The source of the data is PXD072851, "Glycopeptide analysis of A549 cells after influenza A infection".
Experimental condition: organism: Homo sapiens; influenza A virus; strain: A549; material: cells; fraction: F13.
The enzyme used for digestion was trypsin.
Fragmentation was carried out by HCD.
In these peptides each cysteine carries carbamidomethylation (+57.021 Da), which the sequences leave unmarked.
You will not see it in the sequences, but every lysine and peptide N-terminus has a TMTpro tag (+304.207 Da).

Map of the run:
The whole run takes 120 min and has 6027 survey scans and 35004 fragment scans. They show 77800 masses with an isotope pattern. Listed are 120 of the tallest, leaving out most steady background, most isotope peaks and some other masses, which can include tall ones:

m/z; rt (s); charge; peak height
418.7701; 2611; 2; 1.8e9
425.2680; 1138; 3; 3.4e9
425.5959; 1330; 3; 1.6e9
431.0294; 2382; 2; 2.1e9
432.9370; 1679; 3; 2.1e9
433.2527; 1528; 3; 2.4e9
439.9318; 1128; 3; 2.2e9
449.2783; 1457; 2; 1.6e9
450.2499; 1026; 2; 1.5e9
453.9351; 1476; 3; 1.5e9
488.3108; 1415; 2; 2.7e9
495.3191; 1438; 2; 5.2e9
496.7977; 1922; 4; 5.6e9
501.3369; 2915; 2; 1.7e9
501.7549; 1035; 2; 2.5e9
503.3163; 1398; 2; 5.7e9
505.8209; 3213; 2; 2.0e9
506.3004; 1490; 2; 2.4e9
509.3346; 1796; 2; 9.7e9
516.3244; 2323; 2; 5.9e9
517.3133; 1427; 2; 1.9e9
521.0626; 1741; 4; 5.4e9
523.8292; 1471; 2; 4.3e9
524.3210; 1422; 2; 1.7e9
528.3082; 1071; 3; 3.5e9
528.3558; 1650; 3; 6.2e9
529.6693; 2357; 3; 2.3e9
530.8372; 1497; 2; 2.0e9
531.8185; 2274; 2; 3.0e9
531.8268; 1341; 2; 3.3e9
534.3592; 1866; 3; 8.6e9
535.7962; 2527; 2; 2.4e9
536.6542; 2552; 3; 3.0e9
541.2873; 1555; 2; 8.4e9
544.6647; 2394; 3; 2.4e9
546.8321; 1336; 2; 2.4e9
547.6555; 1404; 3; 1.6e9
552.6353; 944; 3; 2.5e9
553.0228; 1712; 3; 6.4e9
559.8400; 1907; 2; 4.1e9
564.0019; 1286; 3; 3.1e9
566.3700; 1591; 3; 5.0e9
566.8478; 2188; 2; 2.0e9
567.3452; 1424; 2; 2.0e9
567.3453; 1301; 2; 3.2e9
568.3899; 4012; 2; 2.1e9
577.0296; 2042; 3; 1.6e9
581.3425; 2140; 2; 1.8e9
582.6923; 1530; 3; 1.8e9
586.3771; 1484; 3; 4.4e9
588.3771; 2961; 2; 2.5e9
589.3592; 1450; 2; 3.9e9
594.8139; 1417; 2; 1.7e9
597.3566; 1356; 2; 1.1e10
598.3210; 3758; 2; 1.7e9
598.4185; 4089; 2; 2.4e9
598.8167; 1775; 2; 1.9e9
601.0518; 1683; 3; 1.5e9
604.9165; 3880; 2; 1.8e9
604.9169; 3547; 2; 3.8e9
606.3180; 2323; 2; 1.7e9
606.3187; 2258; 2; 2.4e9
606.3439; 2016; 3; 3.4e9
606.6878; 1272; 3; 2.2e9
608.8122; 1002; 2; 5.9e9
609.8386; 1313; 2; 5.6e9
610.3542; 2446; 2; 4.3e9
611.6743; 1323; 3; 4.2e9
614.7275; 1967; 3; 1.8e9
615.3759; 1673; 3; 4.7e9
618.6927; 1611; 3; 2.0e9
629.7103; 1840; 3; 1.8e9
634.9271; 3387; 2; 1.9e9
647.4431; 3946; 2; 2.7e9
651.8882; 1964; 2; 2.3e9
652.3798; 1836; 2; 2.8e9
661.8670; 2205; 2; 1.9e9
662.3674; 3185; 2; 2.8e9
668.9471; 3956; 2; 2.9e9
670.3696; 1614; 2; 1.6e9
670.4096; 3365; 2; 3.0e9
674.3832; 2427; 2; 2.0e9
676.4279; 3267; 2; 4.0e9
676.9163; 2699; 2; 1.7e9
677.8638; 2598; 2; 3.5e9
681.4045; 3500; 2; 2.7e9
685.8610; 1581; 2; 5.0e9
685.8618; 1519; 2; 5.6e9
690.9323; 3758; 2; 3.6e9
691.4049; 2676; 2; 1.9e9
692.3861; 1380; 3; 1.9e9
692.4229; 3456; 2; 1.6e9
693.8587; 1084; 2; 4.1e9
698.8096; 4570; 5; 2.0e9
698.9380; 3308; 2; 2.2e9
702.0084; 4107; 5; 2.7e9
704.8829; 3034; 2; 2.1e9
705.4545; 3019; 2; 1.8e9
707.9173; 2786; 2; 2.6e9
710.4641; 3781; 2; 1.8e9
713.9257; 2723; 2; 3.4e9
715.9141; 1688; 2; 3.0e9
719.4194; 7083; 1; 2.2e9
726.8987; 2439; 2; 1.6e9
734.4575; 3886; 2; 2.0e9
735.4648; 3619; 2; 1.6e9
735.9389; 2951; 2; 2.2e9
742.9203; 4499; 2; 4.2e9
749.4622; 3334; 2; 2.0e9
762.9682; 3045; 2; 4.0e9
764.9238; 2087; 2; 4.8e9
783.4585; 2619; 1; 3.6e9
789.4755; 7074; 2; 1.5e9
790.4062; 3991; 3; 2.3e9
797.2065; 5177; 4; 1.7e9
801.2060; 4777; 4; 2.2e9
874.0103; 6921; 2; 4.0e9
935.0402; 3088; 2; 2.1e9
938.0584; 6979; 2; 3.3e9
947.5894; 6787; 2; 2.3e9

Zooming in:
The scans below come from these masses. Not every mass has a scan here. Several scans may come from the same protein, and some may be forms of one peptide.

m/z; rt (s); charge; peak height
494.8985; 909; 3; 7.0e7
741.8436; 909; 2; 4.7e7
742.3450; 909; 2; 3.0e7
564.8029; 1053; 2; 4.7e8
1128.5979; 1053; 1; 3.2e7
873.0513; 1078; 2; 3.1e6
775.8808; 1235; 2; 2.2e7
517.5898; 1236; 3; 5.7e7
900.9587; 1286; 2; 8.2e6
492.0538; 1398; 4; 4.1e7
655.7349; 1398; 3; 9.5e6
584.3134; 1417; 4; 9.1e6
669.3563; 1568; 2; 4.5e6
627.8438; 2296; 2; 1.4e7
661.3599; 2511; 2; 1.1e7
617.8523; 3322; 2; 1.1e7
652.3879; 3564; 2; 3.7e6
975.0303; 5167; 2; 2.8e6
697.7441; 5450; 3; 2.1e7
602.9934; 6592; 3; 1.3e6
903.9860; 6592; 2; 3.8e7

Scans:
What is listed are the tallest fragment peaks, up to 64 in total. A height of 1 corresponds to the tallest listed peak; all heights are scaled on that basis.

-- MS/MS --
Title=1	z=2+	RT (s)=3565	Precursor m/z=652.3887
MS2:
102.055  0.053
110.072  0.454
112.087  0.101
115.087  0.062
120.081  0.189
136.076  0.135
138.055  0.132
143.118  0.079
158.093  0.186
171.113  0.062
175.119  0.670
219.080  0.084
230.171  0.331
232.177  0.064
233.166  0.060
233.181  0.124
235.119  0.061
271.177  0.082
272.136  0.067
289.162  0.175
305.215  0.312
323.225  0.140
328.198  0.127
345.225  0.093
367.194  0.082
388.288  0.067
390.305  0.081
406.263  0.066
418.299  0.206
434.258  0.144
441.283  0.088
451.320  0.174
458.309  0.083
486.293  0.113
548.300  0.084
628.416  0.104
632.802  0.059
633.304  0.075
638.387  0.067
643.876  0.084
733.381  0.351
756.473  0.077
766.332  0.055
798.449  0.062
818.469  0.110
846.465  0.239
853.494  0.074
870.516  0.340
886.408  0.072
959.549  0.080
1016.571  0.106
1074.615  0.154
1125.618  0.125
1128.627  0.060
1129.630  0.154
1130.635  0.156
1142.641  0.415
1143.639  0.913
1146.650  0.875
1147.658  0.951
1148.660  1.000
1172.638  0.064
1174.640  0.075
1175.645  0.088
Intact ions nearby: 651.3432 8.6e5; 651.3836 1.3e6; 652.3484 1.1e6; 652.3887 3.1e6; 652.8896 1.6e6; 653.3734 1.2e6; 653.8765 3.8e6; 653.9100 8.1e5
Peaks accounted for: 175.119 y1 +R, 345.225 y3 +GL, 458.309 y4 +L, 628.416 y6 +GI, 756.473 y7 +Q, 870.516 y8 +N, 434.258 b1 +E, 548.300 b2 +N, 733.381 b4 +QG, 846.465 b5 +I, 959.549 b6 +L, 1016.571 b7 +G, 158.093 y1-NH3, 271.177 y2-NH3, 328.198 y3-NH3, 441.283 y4-NH3, 853.494 y8-NH3, 406.263 a1, 818.469 a5, 643.876 precursor-NH3 2+, 102.055 imm E, 112.087 imm R-NH3, 305.215 tag ion
Peptide call: ENQGILGLR
Confidence: 99%

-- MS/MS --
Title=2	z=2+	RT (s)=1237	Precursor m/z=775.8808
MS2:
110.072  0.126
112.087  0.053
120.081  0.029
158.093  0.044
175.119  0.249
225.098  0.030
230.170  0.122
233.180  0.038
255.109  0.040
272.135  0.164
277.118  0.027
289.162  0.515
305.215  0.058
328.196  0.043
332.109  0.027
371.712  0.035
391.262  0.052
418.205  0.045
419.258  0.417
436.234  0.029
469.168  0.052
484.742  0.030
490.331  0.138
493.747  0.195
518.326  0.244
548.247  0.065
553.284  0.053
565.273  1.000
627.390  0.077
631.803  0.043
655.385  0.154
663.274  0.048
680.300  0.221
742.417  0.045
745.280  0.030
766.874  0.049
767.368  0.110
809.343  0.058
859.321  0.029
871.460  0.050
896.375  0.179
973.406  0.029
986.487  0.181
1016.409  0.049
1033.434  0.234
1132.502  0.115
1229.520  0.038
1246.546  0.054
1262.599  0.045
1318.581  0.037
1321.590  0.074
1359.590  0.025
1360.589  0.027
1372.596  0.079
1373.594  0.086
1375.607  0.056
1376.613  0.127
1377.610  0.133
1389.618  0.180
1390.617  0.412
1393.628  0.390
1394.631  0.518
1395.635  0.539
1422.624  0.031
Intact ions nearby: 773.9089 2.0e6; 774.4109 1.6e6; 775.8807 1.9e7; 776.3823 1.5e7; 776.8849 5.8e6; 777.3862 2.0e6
Peaks accounted for: 175.119 y1 +R, 289.162 y2 +N, 418.205 y3 +E, 565.273 y4 +F, 680.300 y5 +D, 809.343 y6 +E, 896.375 y7 +S, 1033.434 y8 +H, 1132.502 y9 +V, 419.258 b1 +N, 518.326 b2 +V, 655.385 b3 +H, 742.417 b4 +S, 871.460 b5 +E, 436.234 b5 2+, 986.487 b6 +D, 493.747 b6 2+, 1262.599 b8 +FE, 631.803 b8 2+, 158.093 y1-NH3, 272.135 y2-NH3, 548.247 y4-NH3, 663.274 y5-NH3, 1016.409 y8-NH3, 484.742 b6-H2O 2+, 391.262 a1, 490.331 a2, 627.390 a3, 766.874 precursor-H2O 2+, 767.368 precursor-NH3 2+, 225.098 int(HS), 277.118 int(FE), 332.109 int(SED), 469.168 int(HSED), 110.072 imm H, 112.087 imm R-NH3, 120.081 imm F, 305.215 tag ion
Peptide call: NVHSEDFENR
Confidence: 99%

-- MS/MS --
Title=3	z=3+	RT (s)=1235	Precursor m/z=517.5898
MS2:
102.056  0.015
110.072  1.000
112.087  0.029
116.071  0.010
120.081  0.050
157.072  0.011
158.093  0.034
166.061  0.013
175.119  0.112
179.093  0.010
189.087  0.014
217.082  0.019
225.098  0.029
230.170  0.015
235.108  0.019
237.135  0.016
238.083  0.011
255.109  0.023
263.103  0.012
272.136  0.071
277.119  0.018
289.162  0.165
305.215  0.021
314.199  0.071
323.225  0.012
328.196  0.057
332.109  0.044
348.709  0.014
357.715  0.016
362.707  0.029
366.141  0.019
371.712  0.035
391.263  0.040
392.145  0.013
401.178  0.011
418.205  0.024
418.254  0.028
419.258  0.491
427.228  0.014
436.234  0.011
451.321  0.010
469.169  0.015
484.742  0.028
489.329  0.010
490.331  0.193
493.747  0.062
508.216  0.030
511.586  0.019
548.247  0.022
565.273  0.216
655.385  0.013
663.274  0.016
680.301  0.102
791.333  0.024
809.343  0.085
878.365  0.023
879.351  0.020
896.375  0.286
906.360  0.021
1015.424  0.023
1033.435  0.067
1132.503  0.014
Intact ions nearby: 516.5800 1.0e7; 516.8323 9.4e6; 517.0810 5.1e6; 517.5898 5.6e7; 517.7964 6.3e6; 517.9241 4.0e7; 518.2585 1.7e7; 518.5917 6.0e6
Same neutral mass as scan 2, in a different charge state and at about the same time. Recurring here: that scan's y2, y3, y4, y5, y6, y7, y8 and y9.
Peaks accounted for: 175.119 y1 +R, 289.162 y2 +N, 418.205 y3 +E, 565.273 y4 +F, 680.301 y5 +D, 809.343 y6 +E, 896.375 y7 +S, 1033.435 y8 +H, 1132.503 y9 +V, 419.258 b1 +N, 655.385 b3 +VH, 328.196 b3 2+, 371.712 b4 2+ +S, 436.234 b5 2+ +E, 493.747 b6 2+ +D, 158.093 y1-NH3, 272.136 y2-NH3, 401.178 y3-NH3, 548.247 y4-NH3, 663.274 y5-NH3, 791.333 y6-H2O, 878.365 y7-H2O, 879.351 y7-NH3, 1015.424 y8-H2O, 508.216 y8-H2O 2+, 362.707 b4-H2O 2+, 427.228 b5-H2O 2+, 484.742 b6-H2O 2+, 391.263 a1, 490.331 a2, 511.586 precursor-H2O 3+, 189.087 int(SE-CO), 217.082 int(SE), 225.098 int(HS), 235.108 int(DF-CO), 237.135 int(VH), 263.103 int(DF), 277.119 int(FE), 332.109 int(SED), 392.145 int(EDF), 469.169 int(HSED), 102.056 imm E, 110.072 imm H, 112.087 imm R-NH3, 120.081 imm F, 305.215 tag ion
Peptide call: NVHSEDFENR
Confidence: 99%

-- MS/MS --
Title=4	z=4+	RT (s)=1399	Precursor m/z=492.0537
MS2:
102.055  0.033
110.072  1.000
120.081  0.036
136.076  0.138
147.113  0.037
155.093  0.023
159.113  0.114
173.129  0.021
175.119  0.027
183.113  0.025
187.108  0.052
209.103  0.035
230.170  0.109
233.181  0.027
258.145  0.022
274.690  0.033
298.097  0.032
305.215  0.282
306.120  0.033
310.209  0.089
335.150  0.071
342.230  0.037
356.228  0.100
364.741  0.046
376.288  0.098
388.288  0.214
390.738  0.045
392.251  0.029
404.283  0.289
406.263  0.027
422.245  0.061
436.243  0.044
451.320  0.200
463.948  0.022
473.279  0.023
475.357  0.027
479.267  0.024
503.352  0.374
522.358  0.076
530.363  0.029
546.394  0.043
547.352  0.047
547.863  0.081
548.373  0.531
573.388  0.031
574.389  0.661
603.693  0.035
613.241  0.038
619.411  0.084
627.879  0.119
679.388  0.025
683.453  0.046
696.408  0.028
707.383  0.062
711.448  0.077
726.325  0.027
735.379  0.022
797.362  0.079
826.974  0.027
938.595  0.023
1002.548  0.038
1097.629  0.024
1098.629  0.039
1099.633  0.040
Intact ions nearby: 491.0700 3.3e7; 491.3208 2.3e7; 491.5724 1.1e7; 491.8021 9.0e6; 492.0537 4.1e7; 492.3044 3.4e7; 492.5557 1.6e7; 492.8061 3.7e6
Peaks accounted for: 451.320 y1 +K, 548.373 y2 +P, 274.690 y2 2+, 547.863 y4 2+ +NK, 627.879 y5 2+ +C, 696.408 y6 2+ +H, 404.283 b1 +V, 503.352 b2 +V, 574.389 b3 +A, 711.448 b4 +H, 356.228 b4 2+, 436.243 b5 2+ +C, 473.279 b7 3+ +NK, 530.363 y2-H2O, 376.288 a1, 475.357 a2, 546.394 a3, 683.453 a4, 209.103 int(AH), 298.097 int(HC), 547.352 int(NK), 707.383 int(CNK), 110.072 imm H, 305.215 tag ion
Peptide call: VVAHCNKPK
Confidence: 99%

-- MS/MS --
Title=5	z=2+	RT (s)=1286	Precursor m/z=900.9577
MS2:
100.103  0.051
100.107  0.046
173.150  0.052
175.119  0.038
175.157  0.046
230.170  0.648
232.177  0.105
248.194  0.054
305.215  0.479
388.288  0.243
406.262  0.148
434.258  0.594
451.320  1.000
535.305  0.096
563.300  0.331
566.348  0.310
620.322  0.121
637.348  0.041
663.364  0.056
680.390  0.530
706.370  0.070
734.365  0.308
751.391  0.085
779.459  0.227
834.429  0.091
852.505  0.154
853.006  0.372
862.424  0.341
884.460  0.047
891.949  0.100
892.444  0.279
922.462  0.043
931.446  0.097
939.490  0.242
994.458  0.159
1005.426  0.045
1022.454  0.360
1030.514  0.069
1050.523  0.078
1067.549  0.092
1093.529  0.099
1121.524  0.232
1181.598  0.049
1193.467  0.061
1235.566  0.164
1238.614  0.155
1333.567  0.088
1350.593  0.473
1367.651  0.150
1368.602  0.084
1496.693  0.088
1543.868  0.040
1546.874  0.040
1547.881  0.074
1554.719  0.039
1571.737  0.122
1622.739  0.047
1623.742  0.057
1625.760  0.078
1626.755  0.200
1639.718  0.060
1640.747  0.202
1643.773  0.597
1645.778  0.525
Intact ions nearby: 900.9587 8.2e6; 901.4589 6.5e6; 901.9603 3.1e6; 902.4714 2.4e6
Peaks accounted for: 451.320 y1 +K, 566.348 y2 +D, 680.390 y3 +N, 779.459 y4 +V, 939.490 y5 +C, 1067.549 y6 +Q, 1181.598 y7 +N, 1238.614 y8 +G, 1367.651 y9 +E, 434.258 b1 +E, 563.300 b2 +E, 620.322 b3 +G, 734.365 b4 +N, 862.424 b5 +Q, 1022.454 b6 +C, 1121.524 b7 +V, 1235.566 b8 +N, 1350.593 b9 +D, 663.364 y3-NH3, 922.462 y5-NH3, 1050.523 y6-NH3, 1005.426 b6-NH3, 1333.567 b9-NH3, 406.262 a1, 535.305 a2, 706.370 a4, 834.429 a5, 994.458 a6, 1093.529 a7, 891.949 precursor-H2O 2+, 892.444 precursor-NH3 2+, 305.215 tag ion
Peptide call: EEGNQCVNDK
Confidence: 99%

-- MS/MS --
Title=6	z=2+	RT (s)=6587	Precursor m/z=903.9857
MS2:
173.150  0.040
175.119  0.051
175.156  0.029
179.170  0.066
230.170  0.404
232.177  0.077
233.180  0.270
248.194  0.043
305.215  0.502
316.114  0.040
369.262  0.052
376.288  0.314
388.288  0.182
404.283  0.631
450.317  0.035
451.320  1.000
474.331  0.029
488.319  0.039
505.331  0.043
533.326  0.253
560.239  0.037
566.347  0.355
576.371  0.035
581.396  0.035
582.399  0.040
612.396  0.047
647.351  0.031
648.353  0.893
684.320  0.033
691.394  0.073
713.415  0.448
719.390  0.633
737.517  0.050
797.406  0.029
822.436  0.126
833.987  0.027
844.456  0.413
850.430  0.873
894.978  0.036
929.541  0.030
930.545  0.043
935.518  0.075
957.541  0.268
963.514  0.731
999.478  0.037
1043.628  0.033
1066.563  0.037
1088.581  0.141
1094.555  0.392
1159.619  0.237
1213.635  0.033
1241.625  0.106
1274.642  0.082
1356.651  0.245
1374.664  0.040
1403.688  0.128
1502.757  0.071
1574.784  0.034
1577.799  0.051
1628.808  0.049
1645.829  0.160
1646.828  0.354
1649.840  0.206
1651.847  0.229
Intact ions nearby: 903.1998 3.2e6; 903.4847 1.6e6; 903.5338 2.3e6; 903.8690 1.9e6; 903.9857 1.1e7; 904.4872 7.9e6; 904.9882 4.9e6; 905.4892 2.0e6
Peaks accounted for: 451.320 y1 +K, 566.347 y2 +D, 713.415 y3 +F, 844.456 y4 +M, 957.541 y5 +L, 1088.581 y6 +M, 1159.619 y7 +A, 1274.642 y8 +D, 1403.688 y9 +E, 404.283 b1 +V, 533.326 b2 +E, 648.353 b3 +D, 719.390 b4 +A, 850.430 b5 +M, 963.514 b6 +L, 1094.555 b7 +M, 1241.625 b8 +F, 1356.651 b9 +D, 376.288 a1, 505.331 a2, 691.394 a4, 822.436 a5, 935.518 a6, 1066.563 a7, 1213.635 a8, 894.978 precursor-H2O 2+, 316.114 int(EDA), 305.215 tag ion
Peptide call: VEDAMLMFDK
Confidence: 99%

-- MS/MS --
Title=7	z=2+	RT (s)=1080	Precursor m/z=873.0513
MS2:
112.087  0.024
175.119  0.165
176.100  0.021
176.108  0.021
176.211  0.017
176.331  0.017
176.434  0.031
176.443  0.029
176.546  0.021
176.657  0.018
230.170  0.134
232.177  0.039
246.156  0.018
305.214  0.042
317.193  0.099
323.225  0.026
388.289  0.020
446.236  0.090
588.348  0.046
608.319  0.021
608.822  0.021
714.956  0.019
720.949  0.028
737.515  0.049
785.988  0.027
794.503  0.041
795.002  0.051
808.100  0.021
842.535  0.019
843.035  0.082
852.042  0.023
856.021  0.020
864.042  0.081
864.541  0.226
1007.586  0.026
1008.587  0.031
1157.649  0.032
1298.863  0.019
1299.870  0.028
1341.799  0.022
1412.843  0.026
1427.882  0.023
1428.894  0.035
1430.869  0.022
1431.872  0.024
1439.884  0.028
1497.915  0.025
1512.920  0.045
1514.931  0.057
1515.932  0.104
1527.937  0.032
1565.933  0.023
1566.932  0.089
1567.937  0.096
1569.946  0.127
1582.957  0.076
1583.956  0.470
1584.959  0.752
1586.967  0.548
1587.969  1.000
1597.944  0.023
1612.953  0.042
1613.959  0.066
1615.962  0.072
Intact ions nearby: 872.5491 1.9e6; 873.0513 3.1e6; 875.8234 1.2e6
Peaks accounted for: 175.119 y1 +R, 246.156 y2 +A, 317.193 y3 +A, 446.236 y4 +E, 1007.586 y6 +KE, 737.515 b1 +K, 1298.863 b3 +KE, 864.042 precursor-NH3 2+, 112.087 imm R-NH3, 305.214 tag ion, 864.541 precursor-NH3 2+ M+1, 1008.587 y6 M+1, 1299.870 b3 M+1
Peptide call: KKEEAAR selected as M+1
Confidence: 60%

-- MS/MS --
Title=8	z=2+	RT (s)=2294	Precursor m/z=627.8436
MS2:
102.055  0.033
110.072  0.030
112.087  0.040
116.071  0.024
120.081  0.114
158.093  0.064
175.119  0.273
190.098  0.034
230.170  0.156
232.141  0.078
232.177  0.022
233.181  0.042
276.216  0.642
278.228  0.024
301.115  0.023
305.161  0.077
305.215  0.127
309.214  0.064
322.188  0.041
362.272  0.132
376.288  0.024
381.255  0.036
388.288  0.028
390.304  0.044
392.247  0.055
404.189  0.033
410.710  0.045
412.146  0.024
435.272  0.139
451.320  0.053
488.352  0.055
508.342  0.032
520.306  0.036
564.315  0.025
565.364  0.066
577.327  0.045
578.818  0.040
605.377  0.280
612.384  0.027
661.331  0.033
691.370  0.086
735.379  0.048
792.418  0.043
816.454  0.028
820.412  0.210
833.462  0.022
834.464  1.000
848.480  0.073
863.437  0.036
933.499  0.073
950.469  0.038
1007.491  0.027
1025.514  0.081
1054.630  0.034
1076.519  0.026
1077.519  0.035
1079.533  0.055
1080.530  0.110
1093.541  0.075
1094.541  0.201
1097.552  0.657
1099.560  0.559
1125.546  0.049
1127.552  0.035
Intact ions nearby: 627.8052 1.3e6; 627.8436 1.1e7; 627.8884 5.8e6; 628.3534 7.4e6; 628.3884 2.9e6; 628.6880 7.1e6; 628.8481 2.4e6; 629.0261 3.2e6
Peaks accounted for: 175.119 y1 +R, 322.188 y2 +F, 435.272 y3 +L, 564.315 y4 +E, 735.379 y6 +GN, 863.437 y7 +Q, 392.247 b1 +S, 520.306 b2 +Q, 577.327 b3 +G, 691.370 b4 +N, 820.412 b5 +E, 933.499 b6 +L, 158.093 y1-NH3, 305.161 y2-NH3, 661.331 y5-NH3, 792.418 a5, 301.115 int(GNE), 102.055 imm E, 112.087 imm R-NH3, 120.081 imm F, 305.215 tag ion
Peptide call: SQGNELFR
Confidence: 99%

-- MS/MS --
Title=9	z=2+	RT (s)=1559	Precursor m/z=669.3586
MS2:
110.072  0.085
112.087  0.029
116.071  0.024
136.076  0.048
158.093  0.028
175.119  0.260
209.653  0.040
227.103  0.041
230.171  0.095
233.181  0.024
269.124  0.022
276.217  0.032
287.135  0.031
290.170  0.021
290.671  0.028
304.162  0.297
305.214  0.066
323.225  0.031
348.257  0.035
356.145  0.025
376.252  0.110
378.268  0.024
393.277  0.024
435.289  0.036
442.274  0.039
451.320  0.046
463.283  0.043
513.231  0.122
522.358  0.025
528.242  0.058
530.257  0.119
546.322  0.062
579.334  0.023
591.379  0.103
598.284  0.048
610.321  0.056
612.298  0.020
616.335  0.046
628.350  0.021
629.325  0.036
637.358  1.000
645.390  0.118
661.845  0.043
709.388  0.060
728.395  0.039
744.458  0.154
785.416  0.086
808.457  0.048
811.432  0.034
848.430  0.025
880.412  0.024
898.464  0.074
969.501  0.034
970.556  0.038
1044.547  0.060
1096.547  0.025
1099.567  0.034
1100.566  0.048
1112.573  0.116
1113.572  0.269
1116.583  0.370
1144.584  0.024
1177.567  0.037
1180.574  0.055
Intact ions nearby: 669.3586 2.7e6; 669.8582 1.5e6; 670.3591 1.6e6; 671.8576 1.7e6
Peaks accounted for: 175.119 y1 +R, 304.162 y2 +E, 530.257 y4 +PE, 629.325 y5 +V, 728.395 y6 +V, 376.252 b1 +A, 463.283 b2 +S, 610.321 b3 +M(ox), 709.388 b4 +V, 808.457 b5 +V, 158.093 y1-NH3, 287.135 y2-NH3, 513.231 y4-NH3, 612.298 y5-NH3, 811.432 y7-CH4SO, 898.464 y8-CH4SO, 546.322 b3-CH4SO, 645.390 b4-CH4SO, 744.458 b5-CH4SO, 970.556 b7-CH4SO, 348.257 a1, 435.289 a2, 637.358 precursor-CH4SO 2+, 356.145 int(PEE), 112.087 imm R-NH3, 305.214 tag ion
Peptide call: ASM(ox)VVPEER
Confidence: 99%

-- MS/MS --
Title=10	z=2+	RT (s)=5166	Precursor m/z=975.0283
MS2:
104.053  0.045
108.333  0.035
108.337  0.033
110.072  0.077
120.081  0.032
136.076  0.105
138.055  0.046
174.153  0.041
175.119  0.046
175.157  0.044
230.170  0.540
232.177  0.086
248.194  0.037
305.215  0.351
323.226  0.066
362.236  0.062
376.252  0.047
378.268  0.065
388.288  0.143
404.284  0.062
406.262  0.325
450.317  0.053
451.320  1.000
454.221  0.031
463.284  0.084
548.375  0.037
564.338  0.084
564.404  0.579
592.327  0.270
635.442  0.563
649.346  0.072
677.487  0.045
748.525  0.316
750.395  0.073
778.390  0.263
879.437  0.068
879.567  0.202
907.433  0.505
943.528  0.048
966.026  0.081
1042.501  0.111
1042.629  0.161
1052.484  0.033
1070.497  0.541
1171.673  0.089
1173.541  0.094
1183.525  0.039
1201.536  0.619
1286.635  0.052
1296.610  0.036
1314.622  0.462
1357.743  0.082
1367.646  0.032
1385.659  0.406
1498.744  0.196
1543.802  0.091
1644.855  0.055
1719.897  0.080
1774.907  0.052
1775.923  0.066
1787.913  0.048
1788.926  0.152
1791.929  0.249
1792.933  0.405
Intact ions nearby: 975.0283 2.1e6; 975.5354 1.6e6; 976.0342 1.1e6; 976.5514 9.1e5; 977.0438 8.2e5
Peaks accounted for: 451.320 y1 +K, 564.404 y2 +L, 635.442 y3 +A, 748.525 y4 +L, 879.567 y5 +M, 1042.629 y6 +Y, 1171.673 y7 +E, 1357.743 y9 +GE, 1543.802 y11 +GE, 406.262 b1 +T, 463.284 b2 +G, 592.327 b3 +E, 649.346 b4 +G, 778.390 b5 +E, 907.433 b6 +E, 1070.497 b7 +Y, 1201.536 b8 +M, 1314.622 b9 +L, 1385.659 b10 +A, 1498.744 b11 +L, 1052.484 b7-H2O, 1183.525 b8-H2O, 1296.610 b9-H2O, 1367.646 b10-H2O, 378.268 a1, 564.338 a3, 750.395 a5, 879.437 a6, 1042.501 a7, 1173.541 a8, 1286.635 a9, 966.026 precursor-H2O 2+, 104.053 imm M, 136.076 imm Y, 305.215 tag ion
Peptide call: TGEGEEYMLALK
Confidence: 99%

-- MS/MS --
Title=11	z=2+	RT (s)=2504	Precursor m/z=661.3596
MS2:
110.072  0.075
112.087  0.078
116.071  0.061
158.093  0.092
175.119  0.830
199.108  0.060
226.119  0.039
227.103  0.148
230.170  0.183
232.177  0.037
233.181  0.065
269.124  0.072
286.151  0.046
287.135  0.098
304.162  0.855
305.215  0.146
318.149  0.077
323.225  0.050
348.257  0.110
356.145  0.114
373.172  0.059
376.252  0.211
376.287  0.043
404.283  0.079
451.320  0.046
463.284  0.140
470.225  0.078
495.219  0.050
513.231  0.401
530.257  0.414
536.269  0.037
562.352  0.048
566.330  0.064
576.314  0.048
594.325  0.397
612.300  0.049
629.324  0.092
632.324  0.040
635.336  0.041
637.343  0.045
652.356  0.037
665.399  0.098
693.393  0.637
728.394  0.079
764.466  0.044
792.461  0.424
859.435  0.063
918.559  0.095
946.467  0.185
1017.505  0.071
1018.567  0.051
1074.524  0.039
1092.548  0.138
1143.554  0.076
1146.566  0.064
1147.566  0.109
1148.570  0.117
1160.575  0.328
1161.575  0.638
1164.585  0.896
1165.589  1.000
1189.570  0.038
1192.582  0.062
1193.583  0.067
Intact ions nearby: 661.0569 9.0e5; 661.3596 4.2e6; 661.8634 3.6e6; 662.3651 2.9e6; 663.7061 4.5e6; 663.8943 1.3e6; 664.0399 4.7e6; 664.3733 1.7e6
Relative to scan 9, this peptide measures about 16.00 Da lighter. Shared peaks include scan 9's b1, b2, y1, y2, y4, y5 and y6. Shifted by that mass: that scan's b3 to 594.325, b4 to 693.393, b5 to 792.461.
Peaks accounted for: 175.119 y1 +R, 304.162 y2 +E, 530.257 y4 +PE, 629.324 y5 +V, 728.394 y6 +V, 859.435 y7 +M, 946.467 y8 +S, 376.252 b1 +A, 463.284 b2 +S, 594.325 b3 +M, 693.393 b4 +V, 792.461 b5 +V, 158.093 y1-NH3, 286.151 y2-H2O, 287.135 y2-NH3, 513.231 y4-NH3, 612.300 y5-NH3, 576.314 b3-H2O, 348.257 a1, 566.330 a3, 665.399 a4, 764.466 a5, 652.356 precursor-H2O 2+, 199.108 int(PE-CO), 227.103 int(PE), 318.149 int(SMV), 356.145 int(PEE), 112.087 imm R-NH3, 305.215 tag ion
Peptide call: ASMVVPEER
Confidence: 99%

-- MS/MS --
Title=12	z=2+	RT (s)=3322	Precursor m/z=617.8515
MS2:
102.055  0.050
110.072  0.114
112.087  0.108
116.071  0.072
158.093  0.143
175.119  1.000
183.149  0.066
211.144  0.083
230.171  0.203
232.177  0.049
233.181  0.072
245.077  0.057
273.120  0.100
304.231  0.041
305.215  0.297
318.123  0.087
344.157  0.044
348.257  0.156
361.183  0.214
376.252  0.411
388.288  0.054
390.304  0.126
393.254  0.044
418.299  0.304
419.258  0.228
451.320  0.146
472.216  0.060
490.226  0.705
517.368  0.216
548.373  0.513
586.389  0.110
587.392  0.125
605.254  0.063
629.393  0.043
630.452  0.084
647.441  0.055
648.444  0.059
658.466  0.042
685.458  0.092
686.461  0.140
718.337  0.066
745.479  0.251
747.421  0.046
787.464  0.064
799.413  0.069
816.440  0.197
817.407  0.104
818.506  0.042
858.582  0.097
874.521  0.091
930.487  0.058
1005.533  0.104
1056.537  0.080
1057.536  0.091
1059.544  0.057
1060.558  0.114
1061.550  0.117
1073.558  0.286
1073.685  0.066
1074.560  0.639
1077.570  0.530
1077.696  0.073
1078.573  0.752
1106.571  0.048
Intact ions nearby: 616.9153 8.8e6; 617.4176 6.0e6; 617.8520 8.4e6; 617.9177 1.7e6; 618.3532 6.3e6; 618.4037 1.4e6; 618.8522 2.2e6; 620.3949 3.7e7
Peaks accounted for: 175.119 y1 +R, 816.440 y7, 419.258 b1 +N, 629.393 b3 +PL, 787.464 b5 +TG, 158.093 y1-NH3, 318.123 y2-NH3, 799.413 y7-NH3, 112.087 imm R-NH3, 305.215 tag ion
Peptide call: NPLTGLCR
Confidence: 98%

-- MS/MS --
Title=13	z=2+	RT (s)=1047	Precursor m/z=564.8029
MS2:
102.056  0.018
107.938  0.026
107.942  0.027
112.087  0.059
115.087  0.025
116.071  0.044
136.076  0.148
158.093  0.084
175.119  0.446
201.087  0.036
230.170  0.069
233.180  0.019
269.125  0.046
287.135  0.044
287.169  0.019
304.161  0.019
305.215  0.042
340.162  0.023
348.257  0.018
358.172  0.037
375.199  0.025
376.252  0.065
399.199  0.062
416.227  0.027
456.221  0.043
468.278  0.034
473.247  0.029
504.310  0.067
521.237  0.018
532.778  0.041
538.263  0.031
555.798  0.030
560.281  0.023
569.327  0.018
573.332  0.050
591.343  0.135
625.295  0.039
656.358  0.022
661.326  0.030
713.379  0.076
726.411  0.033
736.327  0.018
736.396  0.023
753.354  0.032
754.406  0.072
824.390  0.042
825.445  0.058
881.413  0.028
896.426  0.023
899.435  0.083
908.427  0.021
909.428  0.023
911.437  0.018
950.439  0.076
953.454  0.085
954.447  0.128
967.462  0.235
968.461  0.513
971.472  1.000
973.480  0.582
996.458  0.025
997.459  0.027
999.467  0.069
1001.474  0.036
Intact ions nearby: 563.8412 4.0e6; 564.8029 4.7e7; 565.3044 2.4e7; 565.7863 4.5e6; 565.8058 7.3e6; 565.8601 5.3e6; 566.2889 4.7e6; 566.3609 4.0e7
Peaks accounted for: 175.119 y1 +R, 304.161 y2 +E, 375.199 y3 +A, 538.263 y4 +Y, 625.295 y5 +S, 753.354 y6 +Q, 376.252 b1 +A, 504.310 b2 +Q, 591.343 b3 +S, 754.406 b4 +Y, 825.445 b5 +A, 158.093 y1-NH3, 287.135 y2-NH3, 358.172 y3-NH3, 521.237 y4-NH3, 736.327 y6-NH3, 573.332 b3-H2O, 736.396 b4-H2O, 348.257 a1, 726.411 a4, 555.798 precursor-H2O 2+, 102.056 imm E, 112.087 imm R-NH3, 136.076 imm Y, 305.215 tag ion
Peptide call: AQSYAER
Confidence: 99%

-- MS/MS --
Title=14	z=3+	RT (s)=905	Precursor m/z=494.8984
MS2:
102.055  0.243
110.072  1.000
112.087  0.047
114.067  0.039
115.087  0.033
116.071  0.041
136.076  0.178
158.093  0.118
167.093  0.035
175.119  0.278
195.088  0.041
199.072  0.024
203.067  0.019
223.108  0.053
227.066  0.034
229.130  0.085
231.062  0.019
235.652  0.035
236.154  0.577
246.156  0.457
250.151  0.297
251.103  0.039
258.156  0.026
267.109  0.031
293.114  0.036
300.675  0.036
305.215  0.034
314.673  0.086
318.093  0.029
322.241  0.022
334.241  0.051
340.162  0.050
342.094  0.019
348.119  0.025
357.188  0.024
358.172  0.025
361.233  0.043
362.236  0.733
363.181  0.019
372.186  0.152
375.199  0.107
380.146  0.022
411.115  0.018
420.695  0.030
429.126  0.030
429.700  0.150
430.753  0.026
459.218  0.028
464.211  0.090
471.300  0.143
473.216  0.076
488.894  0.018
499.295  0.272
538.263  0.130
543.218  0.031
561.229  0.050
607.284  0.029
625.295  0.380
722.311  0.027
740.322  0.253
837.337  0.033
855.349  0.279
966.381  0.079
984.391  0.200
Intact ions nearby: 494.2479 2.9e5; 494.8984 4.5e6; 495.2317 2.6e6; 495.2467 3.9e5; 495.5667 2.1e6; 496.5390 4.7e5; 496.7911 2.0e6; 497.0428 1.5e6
Peaks accounted for: 175.119 y1 +R, 246.156 y2 +A, 375.199 y3 +E, 538.263 y4 +Y, 625.295 y5 +S, 740.322 y6 +D, 855.349 y7 +D, 984.391 y8 +E, 561.229 y9 2+ +H, 362.236 b1 +G, 499.295 b2 +H, 250.151 b2 2+, 314.673 b3 2+ +E, 372.186 b4 2+ +D, 429.700 b5 2+ +D, 473.216 b6 2+ +S, 158.093 y1-NH3, 229.130 y2-NH3, 357.188 y3-H2O, 358.172 y3-NH3, 607.284 y5-H2O, 722.311 y6-H2O, 837.337 y7-H2O, 966.381 y8-H2O, 363.181 b4-H2O 2+, 420.695 b5-H2O 2+, 464.211 b6-H2O 2+, 334.241 a1, 471.300 a2, 488.894 precursor-H2O 3+, 203.067 int(DS), 223.108 int(SY-CO), 231.062 int(DD), 251.103 int(SY), 267.109 int(HE), 293.114 int(YE), 318.093 int(DDS), 380.146 int(SYE), 102.055 imm E, 110.072 imm H, 112.087 imm R-NH3, 136.076 imm Y, 305.215 tag ion
Peptide call: GHEDDSYEAR
Confidence: 99%

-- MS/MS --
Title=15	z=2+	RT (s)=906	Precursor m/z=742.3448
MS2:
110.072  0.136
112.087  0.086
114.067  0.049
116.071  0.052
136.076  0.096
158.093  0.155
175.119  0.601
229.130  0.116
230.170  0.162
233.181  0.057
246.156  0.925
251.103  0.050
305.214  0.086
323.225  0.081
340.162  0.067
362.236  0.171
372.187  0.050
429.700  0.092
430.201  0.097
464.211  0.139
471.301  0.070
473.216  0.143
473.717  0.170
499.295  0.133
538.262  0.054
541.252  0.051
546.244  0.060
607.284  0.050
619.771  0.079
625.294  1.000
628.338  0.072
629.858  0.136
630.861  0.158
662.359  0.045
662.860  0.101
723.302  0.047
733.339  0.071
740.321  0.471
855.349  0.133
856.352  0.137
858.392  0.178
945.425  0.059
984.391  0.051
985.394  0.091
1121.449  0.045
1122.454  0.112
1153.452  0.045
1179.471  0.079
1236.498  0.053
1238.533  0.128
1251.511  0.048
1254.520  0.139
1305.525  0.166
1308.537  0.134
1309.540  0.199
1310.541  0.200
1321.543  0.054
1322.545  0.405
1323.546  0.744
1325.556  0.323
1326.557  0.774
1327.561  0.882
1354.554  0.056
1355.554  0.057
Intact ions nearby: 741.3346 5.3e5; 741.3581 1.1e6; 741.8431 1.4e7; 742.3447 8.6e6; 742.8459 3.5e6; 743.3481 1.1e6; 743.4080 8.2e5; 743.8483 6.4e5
Peaks accounted for: 175.119 y1 +R, 246.156 y2 +A, 538.262 y4 +YE, 625.294 y5 +S, 740.321 y6 +D, 855.349 y7 +D, 984.391 y8 +E, 1121.449 y9 +H, 362.236 b1 +G, 499.295 b2 +H, 628.338 b3 +E, 858.392 b5 +DD, 429.700 b5 2+, 945.425 b6 +S, 473.216 b6 2+, 158.093 y1-NH3, 229.130 y2-NH3, 607.284 y5-H2O, 464.211 b6-H2O 2+, 471.301 a2, 251.103 int(SY), 110.072 imm H, 112.087 imm R-NH3, 136.076 imm Y, 305.214 tag ion, 430.201 b5 2+ M+1, 473.717 b6 2+ M+1, 856.352 y7 M+1, 985.394 y8 M+1, 1122.454 y9 M+1
Peptide call: GHEDDSYEAR selected as M+1
Confidence: 99%

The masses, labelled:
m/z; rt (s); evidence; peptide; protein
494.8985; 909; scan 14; GHEDDSYEAR; ADNP
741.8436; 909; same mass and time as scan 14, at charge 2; GHEDDSYEAR; ADNP
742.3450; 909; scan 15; GHEDDSYEAR selected as M+1; ADNP
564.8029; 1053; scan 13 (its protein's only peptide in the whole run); AQSYAER; PRPSAP1 (rests on one peptide)
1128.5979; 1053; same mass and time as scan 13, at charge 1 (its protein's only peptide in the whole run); AQSYAER; PRPSAP1 (rests on one peptide)
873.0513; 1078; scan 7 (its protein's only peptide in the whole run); KKEEAAR selected as M+1 (uncertain); CARS1, if the peptide is right (rests on one peptide)
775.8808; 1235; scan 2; NVHSEDFENR; ADNP
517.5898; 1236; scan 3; NVHSEDFENR; ADNP
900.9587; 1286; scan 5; EEGNQCVNDK; SPAG1
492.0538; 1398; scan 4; VVAHCNKPK; DAGLB
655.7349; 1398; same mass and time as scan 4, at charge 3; VVAHCNKPK; DAGLB
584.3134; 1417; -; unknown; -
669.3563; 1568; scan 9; ASM(ox)VVPEER; ERCC4
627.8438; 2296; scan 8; SQGNELFR; SPAG1
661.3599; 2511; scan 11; ASMVVPEER; ERCC4
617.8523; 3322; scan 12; NPLTGLCR; DAGLB
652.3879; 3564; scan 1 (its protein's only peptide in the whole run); ENQGILGLR; RNF111 (rests on one peptide)
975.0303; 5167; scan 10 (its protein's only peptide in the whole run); TGEGEEYMLALK; POLR3G (rests on one peptide)
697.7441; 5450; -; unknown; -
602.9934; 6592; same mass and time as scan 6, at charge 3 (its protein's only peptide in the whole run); VEDAMLMFDK; MSI2 (rests on one peptide)
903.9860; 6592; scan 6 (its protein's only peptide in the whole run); VEDAMLMFDK; MSI2 (rests on one peptide)

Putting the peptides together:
- Scans 2, 3, 14 and 15: 2 peptides of Activity-dependent neuroprotector homeobox protein (ADNP, Q9H2P0). These scans cover residues 95-104 and 758-767 of its 1102 residues.
- Scans 4 and 12: 2 peptides of Diacylglycerol lipase-beta (DAGLB, Q8NCG7). These scans cover residues 298-305 and 515-523 of its 672 residues.
- Scans 5 and 8: 2 peptides of Sperm-associated antigen 1 (SPAG1, Q07617). These scans cover residues 450-457 and 628-637 of its 926 residues.